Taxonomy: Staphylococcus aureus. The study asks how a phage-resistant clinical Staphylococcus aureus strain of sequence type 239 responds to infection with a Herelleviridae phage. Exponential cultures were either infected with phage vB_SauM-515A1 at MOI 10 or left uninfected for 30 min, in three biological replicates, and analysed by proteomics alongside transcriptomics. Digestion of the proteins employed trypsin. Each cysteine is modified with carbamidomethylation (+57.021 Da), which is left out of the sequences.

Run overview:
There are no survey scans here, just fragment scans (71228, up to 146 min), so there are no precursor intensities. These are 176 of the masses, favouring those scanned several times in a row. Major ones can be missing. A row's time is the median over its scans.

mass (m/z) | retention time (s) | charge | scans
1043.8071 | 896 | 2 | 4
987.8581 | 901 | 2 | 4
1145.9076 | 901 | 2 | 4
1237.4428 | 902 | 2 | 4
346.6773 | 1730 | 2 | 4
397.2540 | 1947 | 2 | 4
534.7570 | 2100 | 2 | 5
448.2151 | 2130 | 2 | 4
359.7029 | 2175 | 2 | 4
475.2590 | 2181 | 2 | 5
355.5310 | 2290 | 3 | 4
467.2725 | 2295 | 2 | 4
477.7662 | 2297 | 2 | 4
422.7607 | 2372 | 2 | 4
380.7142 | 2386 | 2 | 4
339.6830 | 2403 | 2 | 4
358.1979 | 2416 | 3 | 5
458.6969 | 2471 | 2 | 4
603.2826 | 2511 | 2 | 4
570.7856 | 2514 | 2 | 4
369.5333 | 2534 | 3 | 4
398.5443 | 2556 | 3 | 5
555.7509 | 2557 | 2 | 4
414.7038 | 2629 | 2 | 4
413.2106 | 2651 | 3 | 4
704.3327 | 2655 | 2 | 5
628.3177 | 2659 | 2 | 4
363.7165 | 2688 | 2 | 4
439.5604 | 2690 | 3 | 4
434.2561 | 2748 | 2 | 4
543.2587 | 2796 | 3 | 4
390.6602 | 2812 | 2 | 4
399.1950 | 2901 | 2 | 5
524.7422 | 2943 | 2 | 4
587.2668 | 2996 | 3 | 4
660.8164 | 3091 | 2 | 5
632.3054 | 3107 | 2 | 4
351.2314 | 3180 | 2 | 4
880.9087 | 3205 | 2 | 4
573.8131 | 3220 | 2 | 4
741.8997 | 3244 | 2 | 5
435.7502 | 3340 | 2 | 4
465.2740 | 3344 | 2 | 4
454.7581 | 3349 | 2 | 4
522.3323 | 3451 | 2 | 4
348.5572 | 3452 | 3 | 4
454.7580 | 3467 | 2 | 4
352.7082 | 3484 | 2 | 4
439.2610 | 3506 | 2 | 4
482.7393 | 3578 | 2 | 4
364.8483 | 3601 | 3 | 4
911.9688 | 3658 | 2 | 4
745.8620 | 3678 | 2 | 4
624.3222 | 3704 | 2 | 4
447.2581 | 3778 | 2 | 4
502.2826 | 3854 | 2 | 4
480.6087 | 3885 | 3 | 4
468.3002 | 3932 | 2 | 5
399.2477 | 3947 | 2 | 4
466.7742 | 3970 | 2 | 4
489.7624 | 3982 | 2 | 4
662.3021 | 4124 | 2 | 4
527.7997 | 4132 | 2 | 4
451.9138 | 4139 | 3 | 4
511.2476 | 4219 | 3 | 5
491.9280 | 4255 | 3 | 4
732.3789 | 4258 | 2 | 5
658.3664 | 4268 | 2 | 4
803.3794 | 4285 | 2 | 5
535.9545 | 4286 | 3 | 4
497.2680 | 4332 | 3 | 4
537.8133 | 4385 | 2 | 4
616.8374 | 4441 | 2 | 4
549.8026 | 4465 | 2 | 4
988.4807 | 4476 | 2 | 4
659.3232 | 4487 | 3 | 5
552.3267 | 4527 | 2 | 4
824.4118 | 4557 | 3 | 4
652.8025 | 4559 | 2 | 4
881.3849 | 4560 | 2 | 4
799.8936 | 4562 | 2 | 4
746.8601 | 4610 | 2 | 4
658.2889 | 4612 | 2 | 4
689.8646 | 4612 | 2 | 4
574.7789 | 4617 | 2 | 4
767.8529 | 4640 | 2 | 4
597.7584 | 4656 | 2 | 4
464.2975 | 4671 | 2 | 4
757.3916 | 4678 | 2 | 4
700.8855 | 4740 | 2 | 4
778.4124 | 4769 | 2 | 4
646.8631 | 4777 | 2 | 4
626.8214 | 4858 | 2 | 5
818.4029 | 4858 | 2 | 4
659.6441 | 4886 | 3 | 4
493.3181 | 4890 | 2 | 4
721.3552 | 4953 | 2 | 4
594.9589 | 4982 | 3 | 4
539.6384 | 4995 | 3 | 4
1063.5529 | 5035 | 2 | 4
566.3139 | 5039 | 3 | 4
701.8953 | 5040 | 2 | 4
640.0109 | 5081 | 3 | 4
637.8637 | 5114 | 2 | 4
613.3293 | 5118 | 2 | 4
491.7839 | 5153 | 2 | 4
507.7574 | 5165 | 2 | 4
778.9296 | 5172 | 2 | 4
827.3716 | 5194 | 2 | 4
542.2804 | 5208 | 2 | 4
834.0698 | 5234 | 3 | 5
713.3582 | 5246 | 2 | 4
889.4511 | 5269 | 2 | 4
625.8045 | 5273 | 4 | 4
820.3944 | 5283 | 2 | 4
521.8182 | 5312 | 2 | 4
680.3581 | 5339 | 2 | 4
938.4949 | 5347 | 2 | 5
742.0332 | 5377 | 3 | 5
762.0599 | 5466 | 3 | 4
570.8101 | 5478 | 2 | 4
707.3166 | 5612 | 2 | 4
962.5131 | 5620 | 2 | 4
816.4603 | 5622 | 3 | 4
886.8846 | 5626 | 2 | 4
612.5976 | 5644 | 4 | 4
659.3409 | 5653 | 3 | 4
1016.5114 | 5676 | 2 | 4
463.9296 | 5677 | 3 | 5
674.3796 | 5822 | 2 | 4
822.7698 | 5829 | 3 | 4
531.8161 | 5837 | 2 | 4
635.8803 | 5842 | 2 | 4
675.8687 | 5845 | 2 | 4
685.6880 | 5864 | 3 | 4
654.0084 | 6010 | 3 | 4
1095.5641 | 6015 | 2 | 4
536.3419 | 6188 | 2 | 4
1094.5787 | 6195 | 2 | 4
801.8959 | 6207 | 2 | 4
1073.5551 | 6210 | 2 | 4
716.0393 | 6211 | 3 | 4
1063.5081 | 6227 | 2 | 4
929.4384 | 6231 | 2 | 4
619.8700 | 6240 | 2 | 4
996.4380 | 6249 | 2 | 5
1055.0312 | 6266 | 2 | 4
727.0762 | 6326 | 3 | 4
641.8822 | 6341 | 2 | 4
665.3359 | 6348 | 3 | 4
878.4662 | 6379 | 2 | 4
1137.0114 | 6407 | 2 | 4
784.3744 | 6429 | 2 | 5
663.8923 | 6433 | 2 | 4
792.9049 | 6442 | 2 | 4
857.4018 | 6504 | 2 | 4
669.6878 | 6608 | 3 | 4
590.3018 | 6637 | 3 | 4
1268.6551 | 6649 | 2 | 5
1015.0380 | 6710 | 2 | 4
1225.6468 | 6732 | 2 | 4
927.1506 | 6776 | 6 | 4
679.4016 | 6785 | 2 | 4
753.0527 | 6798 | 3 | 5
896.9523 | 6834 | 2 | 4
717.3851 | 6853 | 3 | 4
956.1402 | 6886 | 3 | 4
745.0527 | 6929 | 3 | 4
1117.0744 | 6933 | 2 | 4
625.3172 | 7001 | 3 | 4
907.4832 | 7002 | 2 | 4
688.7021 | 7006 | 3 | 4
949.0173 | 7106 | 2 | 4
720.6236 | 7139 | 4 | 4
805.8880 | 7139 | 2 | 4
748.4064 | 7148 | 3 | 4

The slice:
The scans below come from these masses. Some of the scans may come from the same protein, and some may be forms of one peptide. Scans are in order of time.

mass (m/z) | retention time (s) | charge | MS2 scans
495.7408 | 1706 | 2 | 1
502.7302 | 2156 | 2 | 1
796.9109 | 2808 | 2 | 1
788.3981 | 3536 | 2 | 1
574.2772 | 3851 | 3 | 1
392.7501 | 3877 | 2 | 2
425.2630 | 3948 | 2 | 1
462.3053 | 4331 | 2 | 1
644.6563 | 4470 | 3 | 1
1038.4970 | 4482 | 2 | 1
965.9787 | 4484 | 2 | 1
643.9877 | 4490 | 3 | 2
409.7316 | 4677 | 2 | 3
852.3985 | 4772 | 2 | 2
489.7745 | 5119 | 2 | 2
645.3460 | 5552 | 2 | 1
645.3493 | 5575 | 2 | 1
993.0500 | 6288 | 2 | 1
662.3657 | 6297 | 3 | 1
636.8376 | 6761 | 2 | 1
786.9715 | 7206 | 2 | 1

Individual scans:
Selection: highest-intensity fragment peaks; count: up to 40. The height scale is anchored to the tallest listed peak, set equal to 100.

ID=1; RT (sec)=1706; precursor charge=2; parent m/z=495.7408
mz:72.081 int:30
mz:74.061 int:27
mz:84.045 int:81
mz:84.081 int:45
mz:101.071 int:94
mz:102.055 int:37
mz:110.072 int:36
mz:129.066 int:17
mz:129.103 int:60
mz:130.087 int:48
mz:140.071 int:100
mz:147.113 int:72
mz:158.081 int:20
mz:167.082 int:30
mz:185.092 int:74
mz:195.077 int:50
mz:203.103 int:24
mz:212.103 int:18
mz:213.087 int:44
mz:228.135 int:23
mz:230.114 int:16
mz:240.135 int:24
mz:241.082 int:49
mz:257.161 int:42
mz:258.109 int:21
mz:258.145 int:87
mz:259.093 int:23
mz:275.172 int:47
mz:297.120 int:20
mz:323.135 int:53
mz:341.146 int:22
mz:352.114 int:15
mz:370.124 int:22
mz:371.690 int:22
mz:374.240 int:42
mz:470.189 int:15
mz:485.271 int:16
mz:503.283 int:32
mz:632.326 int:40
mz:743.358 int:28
Leading candidate: ETQEEVQK, almost certain, 99%
Protein: ATP synthase subunit b (atpF, Q99SF1)
Annotated peaks: imm. V = 72.081, imm. T = 74.061, imm. E-H2O = 84.045, imm. K-NH3 = 84.081, imm. Q = 101.071, a1 = 102.055, y1-H2O = 129.103, y1-NH3 = 130.087, y1 = 147.113, a2 = 203.103, b2-H2O = 213.087, y2-H2O = 257.161, y2-NH3 = 258.145, y2 = 275.172, b3-H2O = 341.146, y6-H2O++ = 371.690, y3 = 374.240, b4-H2O = 470.189, y4-H2O = 485.271, y4 = 503.283, y5 = 632.326, y6-NH3 = 743.358

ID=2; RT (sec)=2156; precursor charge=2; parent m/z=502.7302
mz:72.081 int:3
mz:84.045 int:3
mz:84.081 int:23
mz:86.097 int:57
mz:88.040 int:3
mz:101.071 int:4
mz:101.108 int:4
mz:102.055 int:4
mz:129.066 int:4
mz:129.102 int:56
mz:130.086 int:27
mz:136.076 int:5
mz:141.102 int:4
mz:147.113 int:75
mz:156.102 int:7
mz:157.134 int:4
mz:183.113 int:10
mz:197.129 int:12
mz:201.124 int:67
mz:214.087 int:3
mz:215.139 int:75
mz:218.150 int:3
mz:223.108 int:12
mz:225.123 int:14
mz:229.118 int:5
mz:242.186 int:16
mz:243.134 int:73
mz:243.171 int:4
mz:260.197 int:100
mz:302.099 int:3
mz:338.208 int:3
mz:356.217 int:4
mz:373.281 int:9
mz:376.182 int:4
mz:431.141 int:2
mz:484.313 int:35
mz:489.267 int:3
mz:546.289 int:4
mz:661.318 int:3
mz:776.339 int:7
Leading candidate: DIDDAEQAK, almost certain, 99%
Protein: ATP synthase subunit b (atpF, Q99SF1)
Annotated peaks: imm. E-H2O = 84.045, imm. K-NH3 = 84.081, imm. L/I = 86.097, a1 = 88.040, imm. Q = 101.071, imm. K = 101.108, imm. E = 102.055, y1-H2O = 129.102, y1-NH3 = 130.086, y1 = 147.113, a2 = 201.124, y2 = 218.150, b2 = 229.118, int DDA = 302.099, int DDAE = 431.141, y5 = 546.289, y6 = 661.318, y7 = 776.339

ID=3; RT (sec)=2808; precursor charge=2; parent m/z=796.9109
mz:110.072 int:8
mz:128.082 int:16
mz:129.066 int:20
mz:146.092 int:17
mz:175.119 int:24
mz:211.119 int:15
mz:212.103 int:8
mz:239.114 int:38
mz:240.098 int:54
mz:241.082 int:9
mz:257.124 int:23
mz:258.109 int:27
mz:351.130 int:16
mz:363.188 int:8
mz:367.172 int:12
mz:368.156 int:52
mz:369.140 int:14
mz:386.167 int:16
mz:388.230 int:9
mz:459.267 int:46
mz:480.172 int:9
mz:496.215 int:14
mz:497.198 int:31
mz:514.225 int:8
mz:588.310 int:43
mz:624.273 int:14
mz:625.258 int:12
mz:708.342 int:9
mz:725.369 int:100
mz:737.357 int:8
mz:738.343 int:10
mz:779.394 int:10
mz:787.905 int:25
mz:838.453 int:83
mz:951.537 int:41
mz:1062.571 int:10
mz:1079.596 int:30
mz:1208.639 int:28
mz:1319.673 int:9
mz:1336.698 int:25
Leading candidate: QQQEQIIHEANVR, almost certain, 99%
Protein: ATP synthase subunit b (atpF, Q99SF1)
Annotated peaks: imm. H = 110.072, y1 = 175.119, b2-H2O = 239.114, b2-NH3 = 240.098, b2 = 257.124, int QE = 258.109, y6++ = 363.188, b3-H2O = 367.172, b3-NH3 = 368.156, int QQE = 386.167, y3 = 388.230, y4 = 459.267, b4-H2O = 496.215, b4-NH3 = 497.198, b4 = 514.225, y5 = 588.310, b5-H2O = 624.273, b5-NH3 = 625.258, y6-NH3 = 708.342, y6 = 725.369, b6-H2O = 737.357, b6-NH3 = 738.343, parent-H2O++ = 787.905, y7 = 838.453, y8 = 951.537, y9-NH3 = 1062.571, y9 = 1079.596, y10 = 1208.639, y11-NH3 = 1319.673, y11 = 1336.698

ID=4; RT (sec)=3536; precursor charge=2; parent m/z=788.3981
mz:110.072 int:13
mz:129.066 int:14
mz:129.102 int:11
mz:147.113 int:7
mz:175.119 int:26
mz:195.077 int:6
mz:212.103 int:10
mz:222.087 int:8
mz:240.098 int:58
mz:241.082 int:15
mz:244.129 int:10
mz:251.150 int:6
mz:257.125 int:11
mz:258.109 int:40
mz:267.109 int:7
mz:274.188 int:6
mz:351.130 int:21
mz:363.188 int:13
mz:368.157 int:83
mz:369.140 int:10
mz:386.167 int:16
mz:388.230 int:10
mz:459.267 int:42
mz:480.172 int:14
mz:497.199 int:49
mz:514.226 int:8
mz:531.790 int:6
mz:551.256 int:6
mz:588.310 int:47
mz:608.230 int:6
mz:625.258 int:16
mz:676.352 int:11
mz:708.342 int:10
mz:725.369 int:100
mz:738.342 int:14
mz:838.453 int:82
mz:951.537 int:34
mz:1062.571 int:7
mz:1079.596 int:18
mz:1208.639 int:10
Against scan 3, this peptide measures about 17.03 Da lighter. Shared peaks include that scan's y4, y5, y6, y6++, y7, y8, y9 and y10. Moved by the same mass: scan 3's b2 to 240.098, b4 to 497.199.
Leading candidate: [Gln->pyro-Glu]-QQQEQIIHEANVR, almost certain, 99%
Protein: ATP synthase subunit b (atpF, Q99SF1)
Annotated peaks: imm. H = 110.072, y1 = 175.119, a2 = 212.103, b2-H2O = 222.087, b2 = 240.098, int IH = 251.150, int QQ = 257.125, int QE = 258.109, int HE = 267.109, y2 = 274.188, b3-NH3 = 351.130, y6++ = 363.188, b3 = 368.157, int QQE = 386.167, y3 = 388.230, y4 = 459.267, b4-NH3 = 480.172, b4 = 497.199, int QQEQ = 514.226, y9-NH3++ = 531.790, y5 = 588.310, b5-NH3 = 608.230, b5 = 625.258, y6-NH3 = 708.342, y6 = 725.369, b6 = 738.342, y7 = 838.453, y8 = 951.537, y9-NH3 = 1062.571, y9 = 1079.596, y10 = 1208.639

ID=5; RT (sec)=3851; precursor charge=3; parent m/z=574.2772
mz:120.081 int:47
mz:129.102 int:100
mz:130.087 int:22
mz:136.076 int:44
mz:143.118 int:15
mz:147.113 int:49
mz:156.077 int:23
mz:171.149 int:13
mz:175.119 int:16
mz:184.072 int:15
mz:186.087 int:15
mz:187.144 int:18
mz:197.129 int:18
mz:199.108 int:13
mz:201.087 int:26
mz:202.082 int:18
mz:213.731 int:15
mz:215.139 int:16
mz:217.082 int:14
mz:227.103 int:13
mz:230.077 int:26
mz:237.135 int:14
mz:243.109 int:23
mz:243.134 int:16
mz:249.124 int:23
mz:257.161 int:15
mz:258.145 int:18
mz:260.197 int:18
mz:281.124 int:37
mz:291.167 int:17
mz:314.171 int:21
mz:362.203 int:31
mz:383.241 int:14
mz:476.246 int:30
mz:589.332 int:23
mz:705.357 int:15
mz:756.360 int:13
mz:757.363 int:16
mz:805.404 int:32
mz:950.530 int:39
Leading candidate: ANGMIETAQSEINSQK, highly likely, 90%
Protein: ATP synthase subunit b (atpF, Q99SF1)
Annotated peaks: y1-H2O = 129.102, y1-NH3 = 130.087, y1 = 147.113, b2 = 186.087, b3 = 243.109, y2-H2O = 257.161, y2-NH3 = 258.145, y3 = 362.203, y4 = 476.246, y5 = 589.332, y7 = 805.404

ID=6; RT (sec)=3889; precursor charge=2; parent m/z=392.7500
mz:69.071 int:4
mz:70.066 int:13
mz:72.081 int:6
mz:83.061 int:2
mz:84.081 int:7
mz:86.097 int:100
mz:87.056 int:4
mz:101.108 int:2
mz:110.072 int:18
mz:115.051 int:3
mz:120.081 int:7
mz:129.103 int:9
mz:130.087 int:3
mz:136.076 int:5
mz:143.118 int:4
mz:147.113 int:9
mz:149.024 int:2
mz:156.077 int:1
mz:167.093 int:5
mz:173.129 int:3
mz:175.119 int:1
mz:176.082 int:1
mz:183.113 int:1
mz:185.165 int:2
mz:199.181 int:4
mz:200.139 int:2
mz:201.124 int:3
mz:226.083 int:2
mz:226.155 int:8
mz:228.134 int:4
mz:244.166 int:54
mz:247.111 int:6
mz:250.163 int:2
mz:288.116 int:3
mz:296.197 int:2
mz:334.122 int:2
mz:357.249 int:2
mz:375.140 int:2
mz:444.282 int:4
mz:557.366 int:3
Leading candidate: GGIISIPK, almost certain, 99%
Protein: Amino acid ABC transporter permease (QU38_07805, A0AA40JN64)
Annotated peaks: imm. P = 70.066, imm. K-NH3 = 84.081, imm. L/I = 86.097, a2 = 87.056, imm. K = 101.108, b2 = 115.051, y1-H2O = 129.103, y1-NH3 = 130.087, y1 = 147.113, int IS-CO = 173.129, int IS-H2O = 183.113, a3 = 200.139, int IS = 201.124, y2-H2O = 226.155, b3 = 228.134, y2 = 244.166, y3 = 357.249, y4 = 444.282, y5 = 557.366

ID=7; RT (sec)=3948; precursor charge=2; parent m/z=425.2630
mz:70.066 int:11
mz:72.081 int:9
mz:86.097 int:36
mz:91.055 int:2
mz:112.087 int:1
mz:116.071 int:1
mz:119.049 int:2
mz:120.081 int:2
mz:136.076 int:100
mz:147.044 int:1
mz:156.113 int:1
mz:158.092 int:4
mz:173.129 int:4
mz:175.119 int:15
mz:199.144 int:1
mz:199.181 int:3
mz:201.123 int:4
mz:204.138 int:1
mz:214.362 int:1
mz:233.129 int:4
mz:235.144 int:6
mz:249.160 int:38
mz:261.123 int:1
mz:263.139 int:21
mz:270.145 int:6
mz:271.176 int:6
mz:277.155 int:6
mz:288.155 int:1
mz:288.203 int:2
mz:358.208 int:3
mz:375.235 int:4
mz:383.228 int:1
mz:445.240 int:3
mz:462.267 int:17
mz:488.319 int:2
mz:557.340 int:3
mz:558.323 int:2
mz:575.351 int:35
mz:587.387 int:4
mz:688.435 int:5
Leading candidate: VYVSIIR, highly likely, 90%
Protein: Amino acid ABC transporter permease (QU38_07805, A0AA40JN64)
Annotated peaks: imm. V = 72.081, imm. L/I = 86.097, imm. R-NH3 = 112.087, imm. Y = 136.076, y1-NH3 = 158.092, int SI-CO = 173.129, y1 = 175.119, int SI = 201.123, a2 = 235.144, b2 = 263.139, y2-NH3 = 271.176, y2 = 288.203, y4 = 488.319, y5 = 587.387

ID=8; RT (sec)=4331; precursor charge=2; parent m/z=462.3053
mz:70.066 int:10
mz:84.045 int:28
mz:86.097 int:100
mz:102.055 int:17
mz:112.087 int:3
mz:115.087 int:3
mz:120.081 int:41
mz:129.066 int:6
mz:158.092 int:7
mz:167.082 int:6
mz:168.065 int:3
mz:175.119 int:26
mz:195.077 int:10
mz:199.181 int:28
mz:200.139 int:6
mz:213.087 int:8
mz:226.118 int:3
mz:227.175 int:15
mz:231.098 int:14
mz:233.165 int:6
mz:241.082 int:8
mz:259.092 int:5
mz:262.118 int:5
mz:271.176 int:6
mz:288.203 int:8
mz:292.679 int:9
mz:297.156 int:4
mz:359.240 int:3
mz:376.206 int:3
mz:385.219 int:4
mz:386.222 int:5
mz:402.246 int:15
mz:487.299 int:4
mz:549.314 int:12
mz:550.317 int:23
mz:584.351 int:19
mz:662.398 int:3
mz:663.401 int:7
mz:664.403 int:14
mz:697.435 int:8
Leading candidate: IILPQAIR, almost certain, 99%
Protein: Amino acid ABC transporter permease (QU38_07805, A0AA40JN64)
Annotated peaks: imm. P = 70.066, imm. Q-NH3 = 84.045, imm. L/I = 86.097, imm. R-NH3 = 112.087, y1-NH3 = 158.092, y1 = 175.119, a2 = 199.181, int PQ = 226.118, b2 = 227.175, y2-NH3 = 271.176, y2 = 288.203, y5++ = 292.679, int PQA = 297.156, y3 = 359.240, y4 = 487.299, y5 = 584.351, y6 = 697.435

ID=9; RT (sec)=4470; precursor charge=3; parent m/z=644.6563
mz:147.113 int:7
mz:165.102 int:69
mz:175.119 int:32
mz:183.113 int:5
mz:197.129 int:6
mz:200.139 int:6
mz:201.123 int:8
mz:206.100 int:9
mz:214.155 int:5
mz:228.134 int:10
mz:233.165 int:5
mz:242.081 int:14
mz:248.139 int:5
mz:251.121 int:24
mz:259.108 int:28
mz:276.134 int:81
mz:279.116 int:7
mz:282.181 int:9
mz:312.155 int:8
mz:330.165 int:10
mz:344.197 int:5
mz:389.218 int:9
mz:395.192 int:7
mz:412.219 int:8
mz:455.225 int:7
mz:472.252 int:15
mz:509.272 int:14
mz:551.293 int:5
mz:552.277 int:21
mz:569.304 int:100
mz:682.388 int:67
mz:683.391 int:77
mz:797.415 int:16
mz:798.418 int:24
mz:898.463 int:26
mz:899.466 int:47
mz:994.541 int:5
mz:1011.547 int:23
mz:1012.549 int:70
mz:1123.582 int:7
Leading candidate: none found

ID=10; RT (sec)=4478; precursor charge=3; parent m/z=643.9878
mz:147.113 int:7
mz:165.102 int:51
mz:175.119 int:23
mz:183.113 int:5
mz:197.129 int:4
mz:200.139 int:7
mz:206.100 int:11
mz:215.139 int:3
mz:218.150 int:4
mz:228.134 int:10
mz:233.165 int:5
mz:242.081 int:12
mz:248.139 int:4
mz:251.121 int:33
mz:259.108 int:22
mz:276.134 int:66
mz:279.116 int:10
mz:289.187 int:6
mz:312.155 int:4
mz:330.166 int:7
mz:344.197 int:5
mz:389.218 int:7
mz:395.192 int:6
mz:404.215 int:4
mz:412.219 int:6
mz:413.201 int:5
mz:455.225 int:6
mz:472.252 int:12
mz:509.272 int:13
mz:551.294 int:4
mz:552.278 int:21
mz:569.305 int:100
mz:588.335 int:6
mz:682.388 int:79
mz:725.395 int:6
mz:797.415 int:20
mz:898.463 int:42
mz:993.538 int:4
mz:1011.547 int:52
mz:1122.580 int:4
Leading candidate: MFLNLNSEQQHALDAAK, highly likely, 90%
Protein: Amino acid ABC transporter permease (QU38_07805, A0AA40JN64)
Annotated peaks: y1 = 147.113, y2-H2O = 200.139, y2 = 218.150, a2 = 251.121, b2 = 279.116, y3 = 289.187, y4 = 404.215, y6 = 588.335, y7 = 725.395
Further peaks fit a co-eluting peptide: FQLTDIPPAER [z=2] - y1 = 175.119, b2 = 276.134, b3 = 389.218, y4 = 472.252, y5 = 569.305, y6 = 682.388, y7 = 797.415, y8 = 898.463, y9 = 1011.547

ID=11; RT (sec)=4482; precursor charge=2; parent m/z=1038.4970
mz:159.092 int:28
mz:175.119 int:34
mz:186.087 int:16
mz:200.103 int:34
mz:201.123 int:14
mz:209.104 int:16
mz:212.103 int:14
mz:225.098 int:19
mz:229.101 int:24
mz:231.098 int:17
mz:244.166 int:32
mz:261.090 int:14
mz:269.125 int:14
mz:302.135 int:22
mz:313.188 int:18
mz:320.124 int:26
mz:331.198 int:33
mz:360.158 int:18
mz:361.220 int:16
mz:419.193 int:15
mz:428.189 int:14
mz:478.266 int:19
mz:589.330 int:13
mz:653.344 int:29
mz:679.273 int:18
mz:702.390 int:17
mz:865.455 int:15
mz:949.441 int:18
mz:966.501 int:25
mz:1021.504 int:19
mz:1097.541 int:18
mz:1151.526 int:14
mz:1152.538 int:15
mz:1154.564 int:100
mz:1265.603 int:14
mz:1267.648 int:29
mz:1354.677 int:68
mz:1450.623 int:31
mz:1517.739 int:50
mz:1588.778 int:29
Leading candidate: GQTEAAYSIGMTYGQTIQR at M+1, almost certain, 99%
Protein: Amino acid ABC transporter permease (QU38_07805, A0AA40JN64)
Annotated peaks: y1 = 175.119, b2 = 186.087, int SI = 201.123, int TE = 231.098, b3-H2O = 269.125, int TEA = 302.135, y6 = 702.390, y7 = 865.455, y8 = 966.501, y9 = 1097.541, y10 = 1154.564, y11 = 1267.648, y12 = 1354.677, y13 = 1517.739, y14 = 1588.778

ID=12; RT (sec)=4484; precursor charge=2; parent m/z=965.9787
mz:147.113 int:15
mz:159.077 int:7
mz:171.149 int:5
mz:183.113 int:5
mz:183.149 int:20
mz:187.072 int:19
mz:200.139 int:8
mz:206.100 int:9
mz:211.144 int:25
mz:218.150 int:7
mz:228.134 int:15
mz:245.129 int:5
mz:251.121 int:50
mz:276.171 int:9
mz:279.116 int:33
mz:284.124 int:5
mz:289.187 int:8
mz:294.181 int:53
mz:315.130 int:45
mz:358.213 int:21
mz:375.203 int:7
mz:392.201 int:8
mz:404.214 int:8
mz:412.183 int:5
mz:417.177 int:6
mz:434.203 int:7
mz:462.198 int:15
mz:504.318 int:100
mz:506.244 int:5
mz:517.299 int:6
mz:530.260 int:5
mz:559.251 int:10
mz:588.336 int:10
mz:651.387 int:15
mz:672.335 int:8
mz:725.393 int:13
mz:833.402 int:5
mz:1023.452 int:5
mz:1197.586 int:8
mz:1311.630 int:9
Leading candidate: MFLNLNSEQQHALDAAK at M+1, almost certain, 99%
Protein: Amino acid ABC transporter permease (QU38_07805, A0AA40JN64)
Annotated peaks: y1 = 147.113, y2-H2O = 200.139, y2 = 218.150, a2 = 251.121, b2 = 279.116, y3 = 289.187, int FLN = 375.203, b3 = 392.201, y4 = 404.214, b4 = 506.244, y5 = 517.299, y6 = 588.336, y7 = 725.393, y11 = 1197.586, y12 = 1311.630

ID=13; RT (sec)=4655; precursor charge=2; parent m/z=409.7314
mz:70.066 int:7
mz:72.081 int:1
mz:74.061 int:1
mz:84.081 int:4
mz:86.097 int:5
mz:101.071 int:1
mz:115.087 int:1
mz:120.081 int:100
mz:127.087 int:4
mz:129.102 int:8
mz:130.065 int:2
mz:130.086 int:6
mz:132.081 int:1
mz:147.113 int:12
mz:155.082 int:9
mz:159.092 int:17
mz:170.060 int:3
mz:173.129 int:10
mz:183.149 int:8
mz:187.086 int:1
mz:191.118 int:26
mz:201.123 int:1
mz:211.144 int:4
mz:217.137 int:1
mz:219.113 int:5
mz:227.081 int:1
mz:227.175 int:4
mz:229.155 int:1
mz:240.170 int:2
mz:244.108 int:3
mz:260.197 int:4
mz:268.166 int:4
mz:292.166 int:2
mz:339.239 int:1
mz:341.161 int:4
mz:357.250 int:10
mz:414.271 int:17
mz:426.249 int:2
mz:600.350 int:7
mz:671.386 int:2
Leading candidate: FAWGPLK, almost certain, 99%
Protein: ATP synthase subunit b (atpF, Q99SF1)
Annotated peaks: imm. P = 70.066, imm. K-NH3 = 84.081, imm. L/I = 86.097, imm. F = 120.081, int GP-CO = 127.087, y1-H2O = 129.102, y1-NH3 = 130.086, y1 = 147.113, int GP = 155.082, imm. W = 159.092, int PL-CO = 183.149, a2 = 191.118, int PL = 211.144, b2 = 219.113, int WG = 244.108, y2 = 260.197, int GPL = 268.166, y5-NH3++ = 292.166, y3-H2O = 339.239, int WGP = 341.161, y3 = 357.250, y4 = 414.271, y5 = 600.350, y6 = 671.386

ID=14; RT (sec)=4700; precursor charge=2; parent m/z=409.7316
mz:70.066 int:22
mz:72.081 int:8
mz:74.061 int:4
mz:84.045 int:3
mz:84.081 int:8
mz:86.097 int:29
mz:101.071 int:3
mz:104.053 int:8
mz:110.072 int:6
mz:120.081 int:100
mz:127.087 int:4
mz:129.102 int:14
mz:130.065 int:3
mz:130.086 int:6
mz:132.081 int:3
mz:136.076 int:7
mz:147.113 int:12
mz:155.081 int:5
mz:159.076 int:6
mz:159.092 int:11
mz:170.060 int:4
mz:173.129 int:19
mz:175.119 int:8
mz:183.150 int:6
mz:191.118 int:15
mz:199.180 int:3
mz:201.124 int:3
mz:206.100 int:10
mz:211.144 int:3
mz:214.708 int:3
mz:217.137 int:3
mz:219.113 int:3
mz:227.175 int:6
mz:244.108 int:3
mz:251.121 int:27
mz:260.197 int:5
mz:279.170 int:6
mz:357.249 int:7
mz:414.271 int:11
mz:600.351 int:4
Same precursor as scan 13. Recurring here: scan 13's b2, y1, y2, y3, y4 and y5.
Leading candidate: FAWGPLK, almost certain, 99%
Protein: ATP synthase subunit b (atpF, Q99SF1)
Annotated peaks: imm. P = 70.066, imm. K-NH3 = 84.081, imm. L/I = 86.097, imm. F = 120.081, int GP-CO = 127.087, y1-H2O = 129.102, y1-NH3 = 130.086, y1 = 147.113, int GP = 155.081, imm. W = 159.092, int PL-CO = 183.150, a2 = 191.118, int PL = 211.144, b2 = 219.113, int WG = 244.108, y2 = 260.197, y3 = 357.249, y4 = 414.271, y5 = 600.351

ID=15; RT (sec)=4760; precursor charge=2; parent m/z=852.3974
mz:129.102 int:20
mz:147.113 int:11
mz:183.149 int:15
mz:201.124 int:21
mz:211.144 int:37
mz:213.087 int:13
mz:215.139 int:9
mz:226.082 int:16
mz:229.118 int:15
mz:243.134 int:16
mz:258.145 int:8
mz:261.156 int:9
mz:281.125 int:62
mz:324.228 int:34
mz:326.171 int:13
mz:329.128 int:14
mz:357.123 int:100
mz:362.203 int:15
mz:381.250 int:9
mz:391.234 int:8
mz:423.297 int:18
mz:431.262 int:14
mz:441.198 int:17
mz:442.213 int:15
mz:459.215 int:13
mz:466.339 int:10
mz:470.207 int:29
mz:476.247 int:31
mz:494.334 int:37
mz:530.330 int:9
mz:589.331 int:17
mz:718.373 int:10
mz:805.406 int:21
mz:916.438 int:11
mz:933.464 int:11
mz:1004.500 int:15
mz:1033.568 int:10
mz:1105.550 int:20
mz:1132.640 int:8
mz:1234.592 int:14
Compared with scan 5, the neutral mass is about 17.03 Da lighter. Recurring here: that scan's y1, y3, y4, y5 and y7. Shifted by that mass: that scan's b3 to 226.082.
Leading candidate: AN[Ammonia-loss]GMIETAQSEINSQK, more likely than not, 70% or other, less likely, 30%
Protein: ATP synthase subunit b (atpF, Q99SF1), if the peptide is right
Annotated peaks: y1-H2O = 129.102, y1 = 147.113, int IE-CO = 215.139, b3 = 226.082, int IE = 243.134, y2-NH3 = 258.145, a4 = 329.128, b4 = 357.123, y3 = 362.203, a5 = 442.213, b5 = 470.207, y4 = 476.247, y5 = 589.331, y6 = 718.373, y7 = 805.406, y8-NH3 = 916.438, y8 = 933.464, y9 = 1004.500, y10 = 1105.550, y11 = 1234.592

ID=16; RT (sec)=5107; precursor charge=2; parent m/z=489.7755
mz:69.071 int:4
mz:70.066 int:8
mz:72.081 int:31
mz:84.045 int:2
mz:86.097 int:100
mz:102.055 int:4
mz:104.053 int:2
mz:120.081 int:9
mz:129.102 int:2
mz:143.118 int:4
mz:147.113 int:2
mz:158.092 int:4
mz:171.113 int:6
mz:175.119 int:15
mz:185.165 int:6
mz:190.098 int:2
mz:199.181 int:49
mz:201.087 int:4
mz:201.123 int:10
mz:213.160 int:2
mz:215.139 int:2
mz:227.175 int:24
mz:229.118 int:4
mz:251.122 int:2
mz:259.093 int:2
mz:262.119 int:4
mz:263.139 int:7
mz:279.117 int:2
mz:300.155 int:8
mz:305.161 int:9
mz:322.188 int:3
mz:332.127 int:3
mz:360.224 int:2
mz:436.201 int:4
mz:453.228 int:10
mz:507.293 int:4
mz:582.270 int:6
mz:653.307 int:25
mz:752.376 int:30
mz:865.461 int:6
Leading candidate: ILVAEMFR, almost certain, 99%
Protein: Amino acid ABC transporter permease (QU38_07805, A0AA40JN64)
Annotated peaks: imm. V = 72.081, imm. E-H2O = 84.045, imm. L/I = 86.097, imm. E = 102.055, imm. M = 104.053, imm. F = 120.081, int VA-CO = 143.118, y1-NH3 = 158.092, int VA = 171.113, y1 = 175.119, int LV-CO = 185.165, a2 = 199.181, int AE = 201.087, int LV = 213.160, b2 = 227.175, int MF-CO = 251.122, int MF = 279.117, int VAE = 300.155, y2-NH3 = 305.161, y2 = 322.188, int AEM = 332.127, y3-NH3 = 436.201, y3 = 453.228, y4 = 582.270, y5 = 653.307, y6 = 752.376, y7 = 865.461

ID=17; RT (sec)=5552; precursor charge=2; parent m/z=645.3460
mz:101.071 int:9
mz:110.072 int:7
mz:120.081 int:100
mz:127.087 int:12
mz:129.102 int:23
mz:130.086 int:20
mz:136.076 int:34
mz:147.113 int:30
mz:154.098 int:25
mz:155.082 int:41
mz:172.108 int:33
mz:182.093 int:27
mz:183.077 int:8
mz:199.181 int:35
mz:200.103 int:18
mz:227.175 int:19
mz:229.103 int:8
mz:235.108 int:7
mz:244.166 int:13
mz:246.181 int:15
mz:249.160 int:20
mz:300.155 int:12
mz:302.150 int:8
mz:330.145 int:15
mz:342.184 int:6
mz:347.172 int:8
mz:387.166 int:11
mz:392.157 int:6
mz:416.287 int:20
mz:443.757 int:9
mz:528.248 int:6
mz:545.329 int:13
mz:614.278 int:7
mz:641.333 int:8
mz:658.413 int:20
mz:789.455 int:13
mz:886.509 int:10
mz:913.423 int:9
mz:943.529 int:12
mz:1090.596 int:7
Leading candidate: QAFGPMLEGLVK, highly likely, 90%
Protein: Amino acid ABC transporter permease (QU38_07805, A0AA40JN64)
Annotated peaks: a1 = 101.071, imm. F = 120.081, int GP-CO = 127.087, y1-H2O = 129.102, y1-NH3 = 130.086, y1 = 147.113, int GP = 155.082, a2 = 172.108, b2-H2O = 182.093, b2-NH3 = 183.077, b2 = 200.103, int PM = 229.103, y2 = 246.181, int LEG = 300.155, int FGP = 302.150, b3-NH3 = 330.145, int PML = 342.184, b3 = 347.172, b4-NH3 = 387.166, y4 = 416.287, y8++ = 443.757, int PMLEG = 528.248, y5 = 545.329, b6-H2O = 614.278, int PMLEGL = 641.333, y6 = 658.413, y7 = 789.455, y8 = 886.509, b9-H2O = 913.423, y9 = 943.529, y10 = 1090.596

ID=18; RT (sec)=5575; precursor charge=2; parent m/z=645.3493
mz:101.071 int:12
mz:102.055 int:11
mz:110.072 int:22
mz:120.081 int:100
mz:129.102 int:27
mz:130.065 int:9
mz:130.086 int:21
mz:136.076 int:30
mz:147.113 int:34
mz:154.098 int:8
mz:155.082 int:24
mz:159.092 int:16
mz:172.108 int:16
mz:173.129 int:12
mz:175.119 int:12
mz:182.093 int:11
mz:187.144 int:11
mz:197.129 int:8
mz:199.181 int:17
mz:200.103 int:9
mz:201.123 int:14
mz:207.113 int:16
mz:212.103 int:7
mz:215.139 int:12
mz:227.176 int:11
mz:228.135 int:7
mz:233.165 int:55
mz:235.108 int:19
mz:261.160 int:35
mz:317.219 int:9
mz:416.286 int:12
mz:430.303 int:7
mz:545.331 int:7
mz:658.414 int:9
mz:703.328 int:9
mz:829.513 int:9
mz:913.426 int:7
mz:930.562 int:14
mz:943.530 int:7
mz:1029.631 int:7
Same precursor as scan 17 and at about the same time. Shared peaks include that scan's b2, y1, y4, y5, y6 and y9.
Leading candidate: QAFGPMLEGLVK, almost certain, 99%
Protein: Amino acid ABC transporter permease (QU38_07805, A0AA40JN64)
Annotated peaks: a1 = 101.071, imm. E = 102.055, imm. F = 120.081, y1-H2O = 129.102, y1-NH3 = 130.086, y1 = 147.113, a2 = 172.108, b2-H2O = 182.093, b2 = 200.103, y4 = 416.286, y5 = 545.331, y6 = 658.414, b9-H2O = 913.426, y9 = 943.530

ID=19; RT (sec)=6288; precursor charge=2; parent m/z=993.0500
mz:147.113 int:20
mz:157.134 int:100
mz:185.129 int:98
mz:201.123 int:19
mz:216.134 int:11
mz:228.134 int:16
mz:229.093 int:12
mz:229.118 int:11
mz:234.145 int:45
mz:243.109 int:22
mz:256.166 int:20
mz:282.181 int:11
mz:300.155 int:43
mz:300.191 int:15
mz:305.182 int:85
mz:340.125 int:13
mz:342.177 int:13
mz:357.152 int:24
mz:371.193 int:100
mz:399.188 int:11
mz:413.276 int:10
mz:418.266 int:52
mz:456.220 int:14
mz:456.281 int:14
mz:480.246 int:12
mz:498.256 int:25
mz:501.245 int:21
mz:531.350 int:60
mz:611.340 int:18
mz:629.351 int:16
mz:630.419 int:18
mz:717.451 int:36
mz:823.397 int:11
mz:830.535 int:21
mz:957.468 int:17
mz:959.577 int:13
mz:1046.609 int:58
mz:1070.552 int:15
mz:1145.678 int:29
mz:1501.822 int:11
Leading candidate: AIADINNQVSELSVLIASK, almost certain, 99%
Protein: ATP synthase subunit b (atpF, Q99SF1)
Annotated peaks: y1 = 147.113, a2 = 157.134, b2 = 185.129, int LS = 201.123, y2-H2O = 216.134, int IN = 228.134, int NN = 229.093, int DI = 229.118, y2 = 234.145, int NQ = 243.109, b3 = 256.166, int LSV-H2O = 282.181, int IAD = 300.155, int LSV = 300.191, y3 = 305.182, int INN = 342.177, int NNQ = 357.152, b4 = 371.193, int LSVL = 413.276, y4 = 418.266, int NNQV = 456.220, y5 = 531.350, y6 = 630.419, y7 = 717.451, b8-NH3 = 823.397, y8 = 830.535, y9 = 959.577, y10 = 1046.609, y11 = 1145.678, y14 = 1501.822

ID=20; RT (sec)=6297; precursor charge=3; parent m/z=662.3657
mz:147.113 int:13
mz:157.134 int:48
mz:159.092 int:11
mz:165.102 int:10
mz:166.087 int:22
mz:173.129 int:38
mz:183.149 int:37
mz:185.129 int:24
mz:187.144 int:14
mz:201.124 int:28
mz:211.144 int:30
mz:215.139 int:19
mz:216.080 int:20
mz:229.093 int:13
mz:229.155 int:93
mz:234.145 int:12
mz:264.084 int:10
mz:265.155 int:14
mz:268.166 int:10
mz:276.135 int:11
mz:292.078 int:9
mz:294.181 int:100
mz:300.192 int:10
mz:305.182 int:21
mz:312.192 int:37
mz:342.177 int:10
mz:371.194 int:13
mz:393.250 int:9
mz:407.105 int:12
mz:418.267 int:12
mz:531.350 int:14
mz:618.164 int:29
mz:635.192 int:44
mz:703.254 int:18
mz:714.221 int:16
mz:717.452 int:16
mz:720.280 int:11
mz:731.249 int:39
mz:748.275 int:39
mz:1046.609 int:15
Same neutral mass as scan 19, in a different charge state and at about the same time. Recurring here: that scan's b4, y1, y2, y3, y4, y5, y7 and y10.
Leading candidate: AIADINNQVSELSVLIASK, almost certain, 99%
Protein: ATP synthase subunit b (atpF, Q99SF1)
Annotated peaks: y1 = 147.113, a2 = 157.134, b2 = 185.129, y4-NH3++ = 201.124, y2 = 234.145, int LSV = 300.192, y3 = 305.182, int INN = 342.177, b4 = 371.194, y4 = 418.267, y5 = 531.350, y7 = 717.452, y10 = 1046.609

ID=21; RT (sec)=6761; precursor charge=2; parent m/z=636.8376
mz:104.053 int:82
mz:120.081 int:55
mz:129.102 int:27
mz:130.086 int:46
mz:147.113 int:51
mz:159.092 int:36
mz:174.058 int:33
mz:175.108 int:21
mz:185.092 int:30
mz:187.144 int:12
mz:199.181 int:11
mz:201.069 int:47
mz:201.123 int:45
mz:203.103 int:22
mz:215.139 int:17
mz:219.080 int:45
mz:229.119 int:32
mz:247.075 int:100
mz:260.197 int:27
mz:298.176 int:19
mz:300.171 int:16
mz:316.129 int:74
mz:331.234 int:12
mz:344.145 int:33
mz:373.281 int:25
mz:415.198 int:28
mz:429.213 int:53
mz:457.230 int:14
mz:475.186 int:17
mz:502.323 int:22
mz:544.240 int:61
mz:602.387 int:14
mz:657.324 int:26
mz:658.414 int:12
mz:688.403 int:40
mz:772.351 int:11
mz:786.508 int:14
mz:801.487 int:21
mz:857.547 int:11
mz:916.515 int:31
Leading candidate: [Gln->pyro-Glu]-QAFGPMLEGLVK, about even, 60% or other, about even, 40%
Protein: Amino acid ABC transporter permease (QU38_07805, A0AA40JN64), if the peptide is right
Annotated peaks: imm. M = 104.053, imm. F = 120.081, y1-H2O = 129.102, y1-NH3 = 130.086, y1 = 147.113, y6 = 658.414
Further peaks fit a co-eluting peptide: TTLTAAIATVLAK [z=2] - b2 = 203.103, y3 = 331.234, y6 = 602.387, y8 = 786.508, y9 = 857.547

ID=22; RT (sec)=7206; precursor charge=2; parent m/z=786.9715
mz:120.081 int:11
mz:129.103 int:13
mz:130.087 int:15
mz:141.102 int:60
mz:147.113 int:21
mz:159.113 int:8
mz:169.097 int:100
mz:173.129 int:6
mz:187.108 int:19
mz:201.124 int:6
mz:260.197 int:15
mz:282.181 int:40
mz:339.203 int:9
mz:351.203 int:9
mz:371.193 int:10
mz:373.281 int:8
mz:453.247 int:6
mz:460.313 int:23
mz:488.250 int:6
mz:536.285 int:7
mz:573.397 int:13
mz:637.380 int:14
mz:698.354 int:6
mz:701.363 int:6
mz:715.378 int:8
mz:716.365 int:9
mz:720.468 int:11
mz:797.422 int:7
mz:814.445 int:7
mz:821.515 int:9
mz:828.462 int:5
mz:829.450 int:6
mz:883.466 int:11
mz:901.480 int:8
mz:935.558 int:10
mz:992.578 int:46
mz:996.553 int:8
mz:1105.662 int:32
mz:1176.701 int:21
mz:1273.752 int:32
Leading candidate: VSIPALGNTFLSLIK, almost certain, 99%
Protein: Amino acid ABC transporter permease (QU38_07805, A0AA40JN64)
Annotated peaks: imm. F = 120.081, y1-H2O = 129.103, y1-NH3 = 130.087, y1 = 147.113, a2 = 159.113, b2-H2O = 169.097, int SI-CO = 173.129, b2 = 187.108, int SI = 201.124, y2 = 260.197, b3-H2O = 282.181, int PALG = 339.203, y3 = 373.281, int PALGN = 453.247, y4 = 460.313, y5 = 573.397, y12++ = 637.380, y6 = 720.468, y7 = 821.515, y8 = 935.558, y9 = 992.578, y10 = 1105.662, y11 = 1176.701, y12 = 1273.752

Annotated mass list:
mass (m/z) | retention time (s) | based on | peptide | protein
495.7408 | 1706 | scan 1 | ETQEEVQK | atpF
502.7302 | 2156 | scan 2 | DIDDAEQAK | atpF
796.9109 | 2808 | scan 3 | QQQEQIIHEANVR | atpF
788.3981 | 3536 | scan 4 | [Gln->pyro-Glu]-QQQEQIIHEANVR | atpF
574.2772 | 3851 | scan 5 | ANGMIETAQSEINSQK | atpF
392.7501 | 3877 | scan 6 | GGIISIPK | Amino acid ABC transporter permease (A0AA40JN64)
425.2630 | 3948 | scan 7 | VYVSIIR | Amino acid ABC transporter permease (A0AA40JN64)
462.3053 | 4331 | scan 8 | IILPQAIR | Amino acid ABC transporter permease (A0AA40JN64)
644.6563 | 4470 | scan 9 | unlabelled | -
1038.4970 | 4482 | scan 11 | GQTEAAYSIGMTYGQTIQR at M+1 | Amino acid ABC transporter permease (A0AA40JN64)
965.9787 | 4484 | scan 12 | MFLNLNSEQQHALDAAK at M+1 | Amino acid ABC transporter permease (A0AA40JN64)
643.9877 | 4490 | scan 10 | MFLNLNSEQQHALDAAK | Amino acid ABC transporter permease (A0AA40JN64)
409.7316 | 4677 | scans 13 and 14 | FAWGPLK | atpF
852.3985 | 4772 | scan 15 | AN[Ammonia-loss]GMIETAQSEINSQK (uncertain) | atpF, if the peptide is right
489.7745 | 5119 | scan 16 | ILVAEMFR | Amino acid ABC transporter permease (A0AA40JN64)
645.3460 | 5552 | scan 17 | QAFGPMLEGLVK | Amino acid ABC transporter permease (A0AA40JN64)
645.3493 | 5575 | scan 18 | QAFGPMLEGLVK | Amino acid ABC transporter permease (A0AA40JN64)
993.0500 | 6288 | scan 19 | AIADINNQVSELSVLIASK | atpF
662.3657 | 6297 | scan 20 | AIADINNQVSELSVLIASK | atpF
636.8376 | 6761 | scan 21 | [Gln->pyro-Glu]-QAFGPMLEGLVK (uncertain) | Amino acid ABC transporter permease (A0AA40JN64), if the peptide is right
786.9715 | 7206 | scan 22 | VSIPALGNTFLSLIK | Amino acid ABC transporter permease (A0AA40JN64)

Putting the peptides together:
- Scans 1, 2, 3, 4, 5, 13, 14, 19 and 20: 6 peptides of ATP synthase subunit b (atpF, Q99SF1). These scans cover residues 38-44, 57-65, 81-88, 99-127 and 130-148 of its 173 residues. Scan 15 may belong here too.
- Scans 6, 7, 8, 10, 11, 12, 16, 17, 18 and 22: 8 peptides of Amino acid ABC transporter permease (QU38_07805, A0AA40JN64). These scans cover residues 1-29, 66-72, 128-177 and 185-192 of its 239 residues. Scan 21 may belong here too.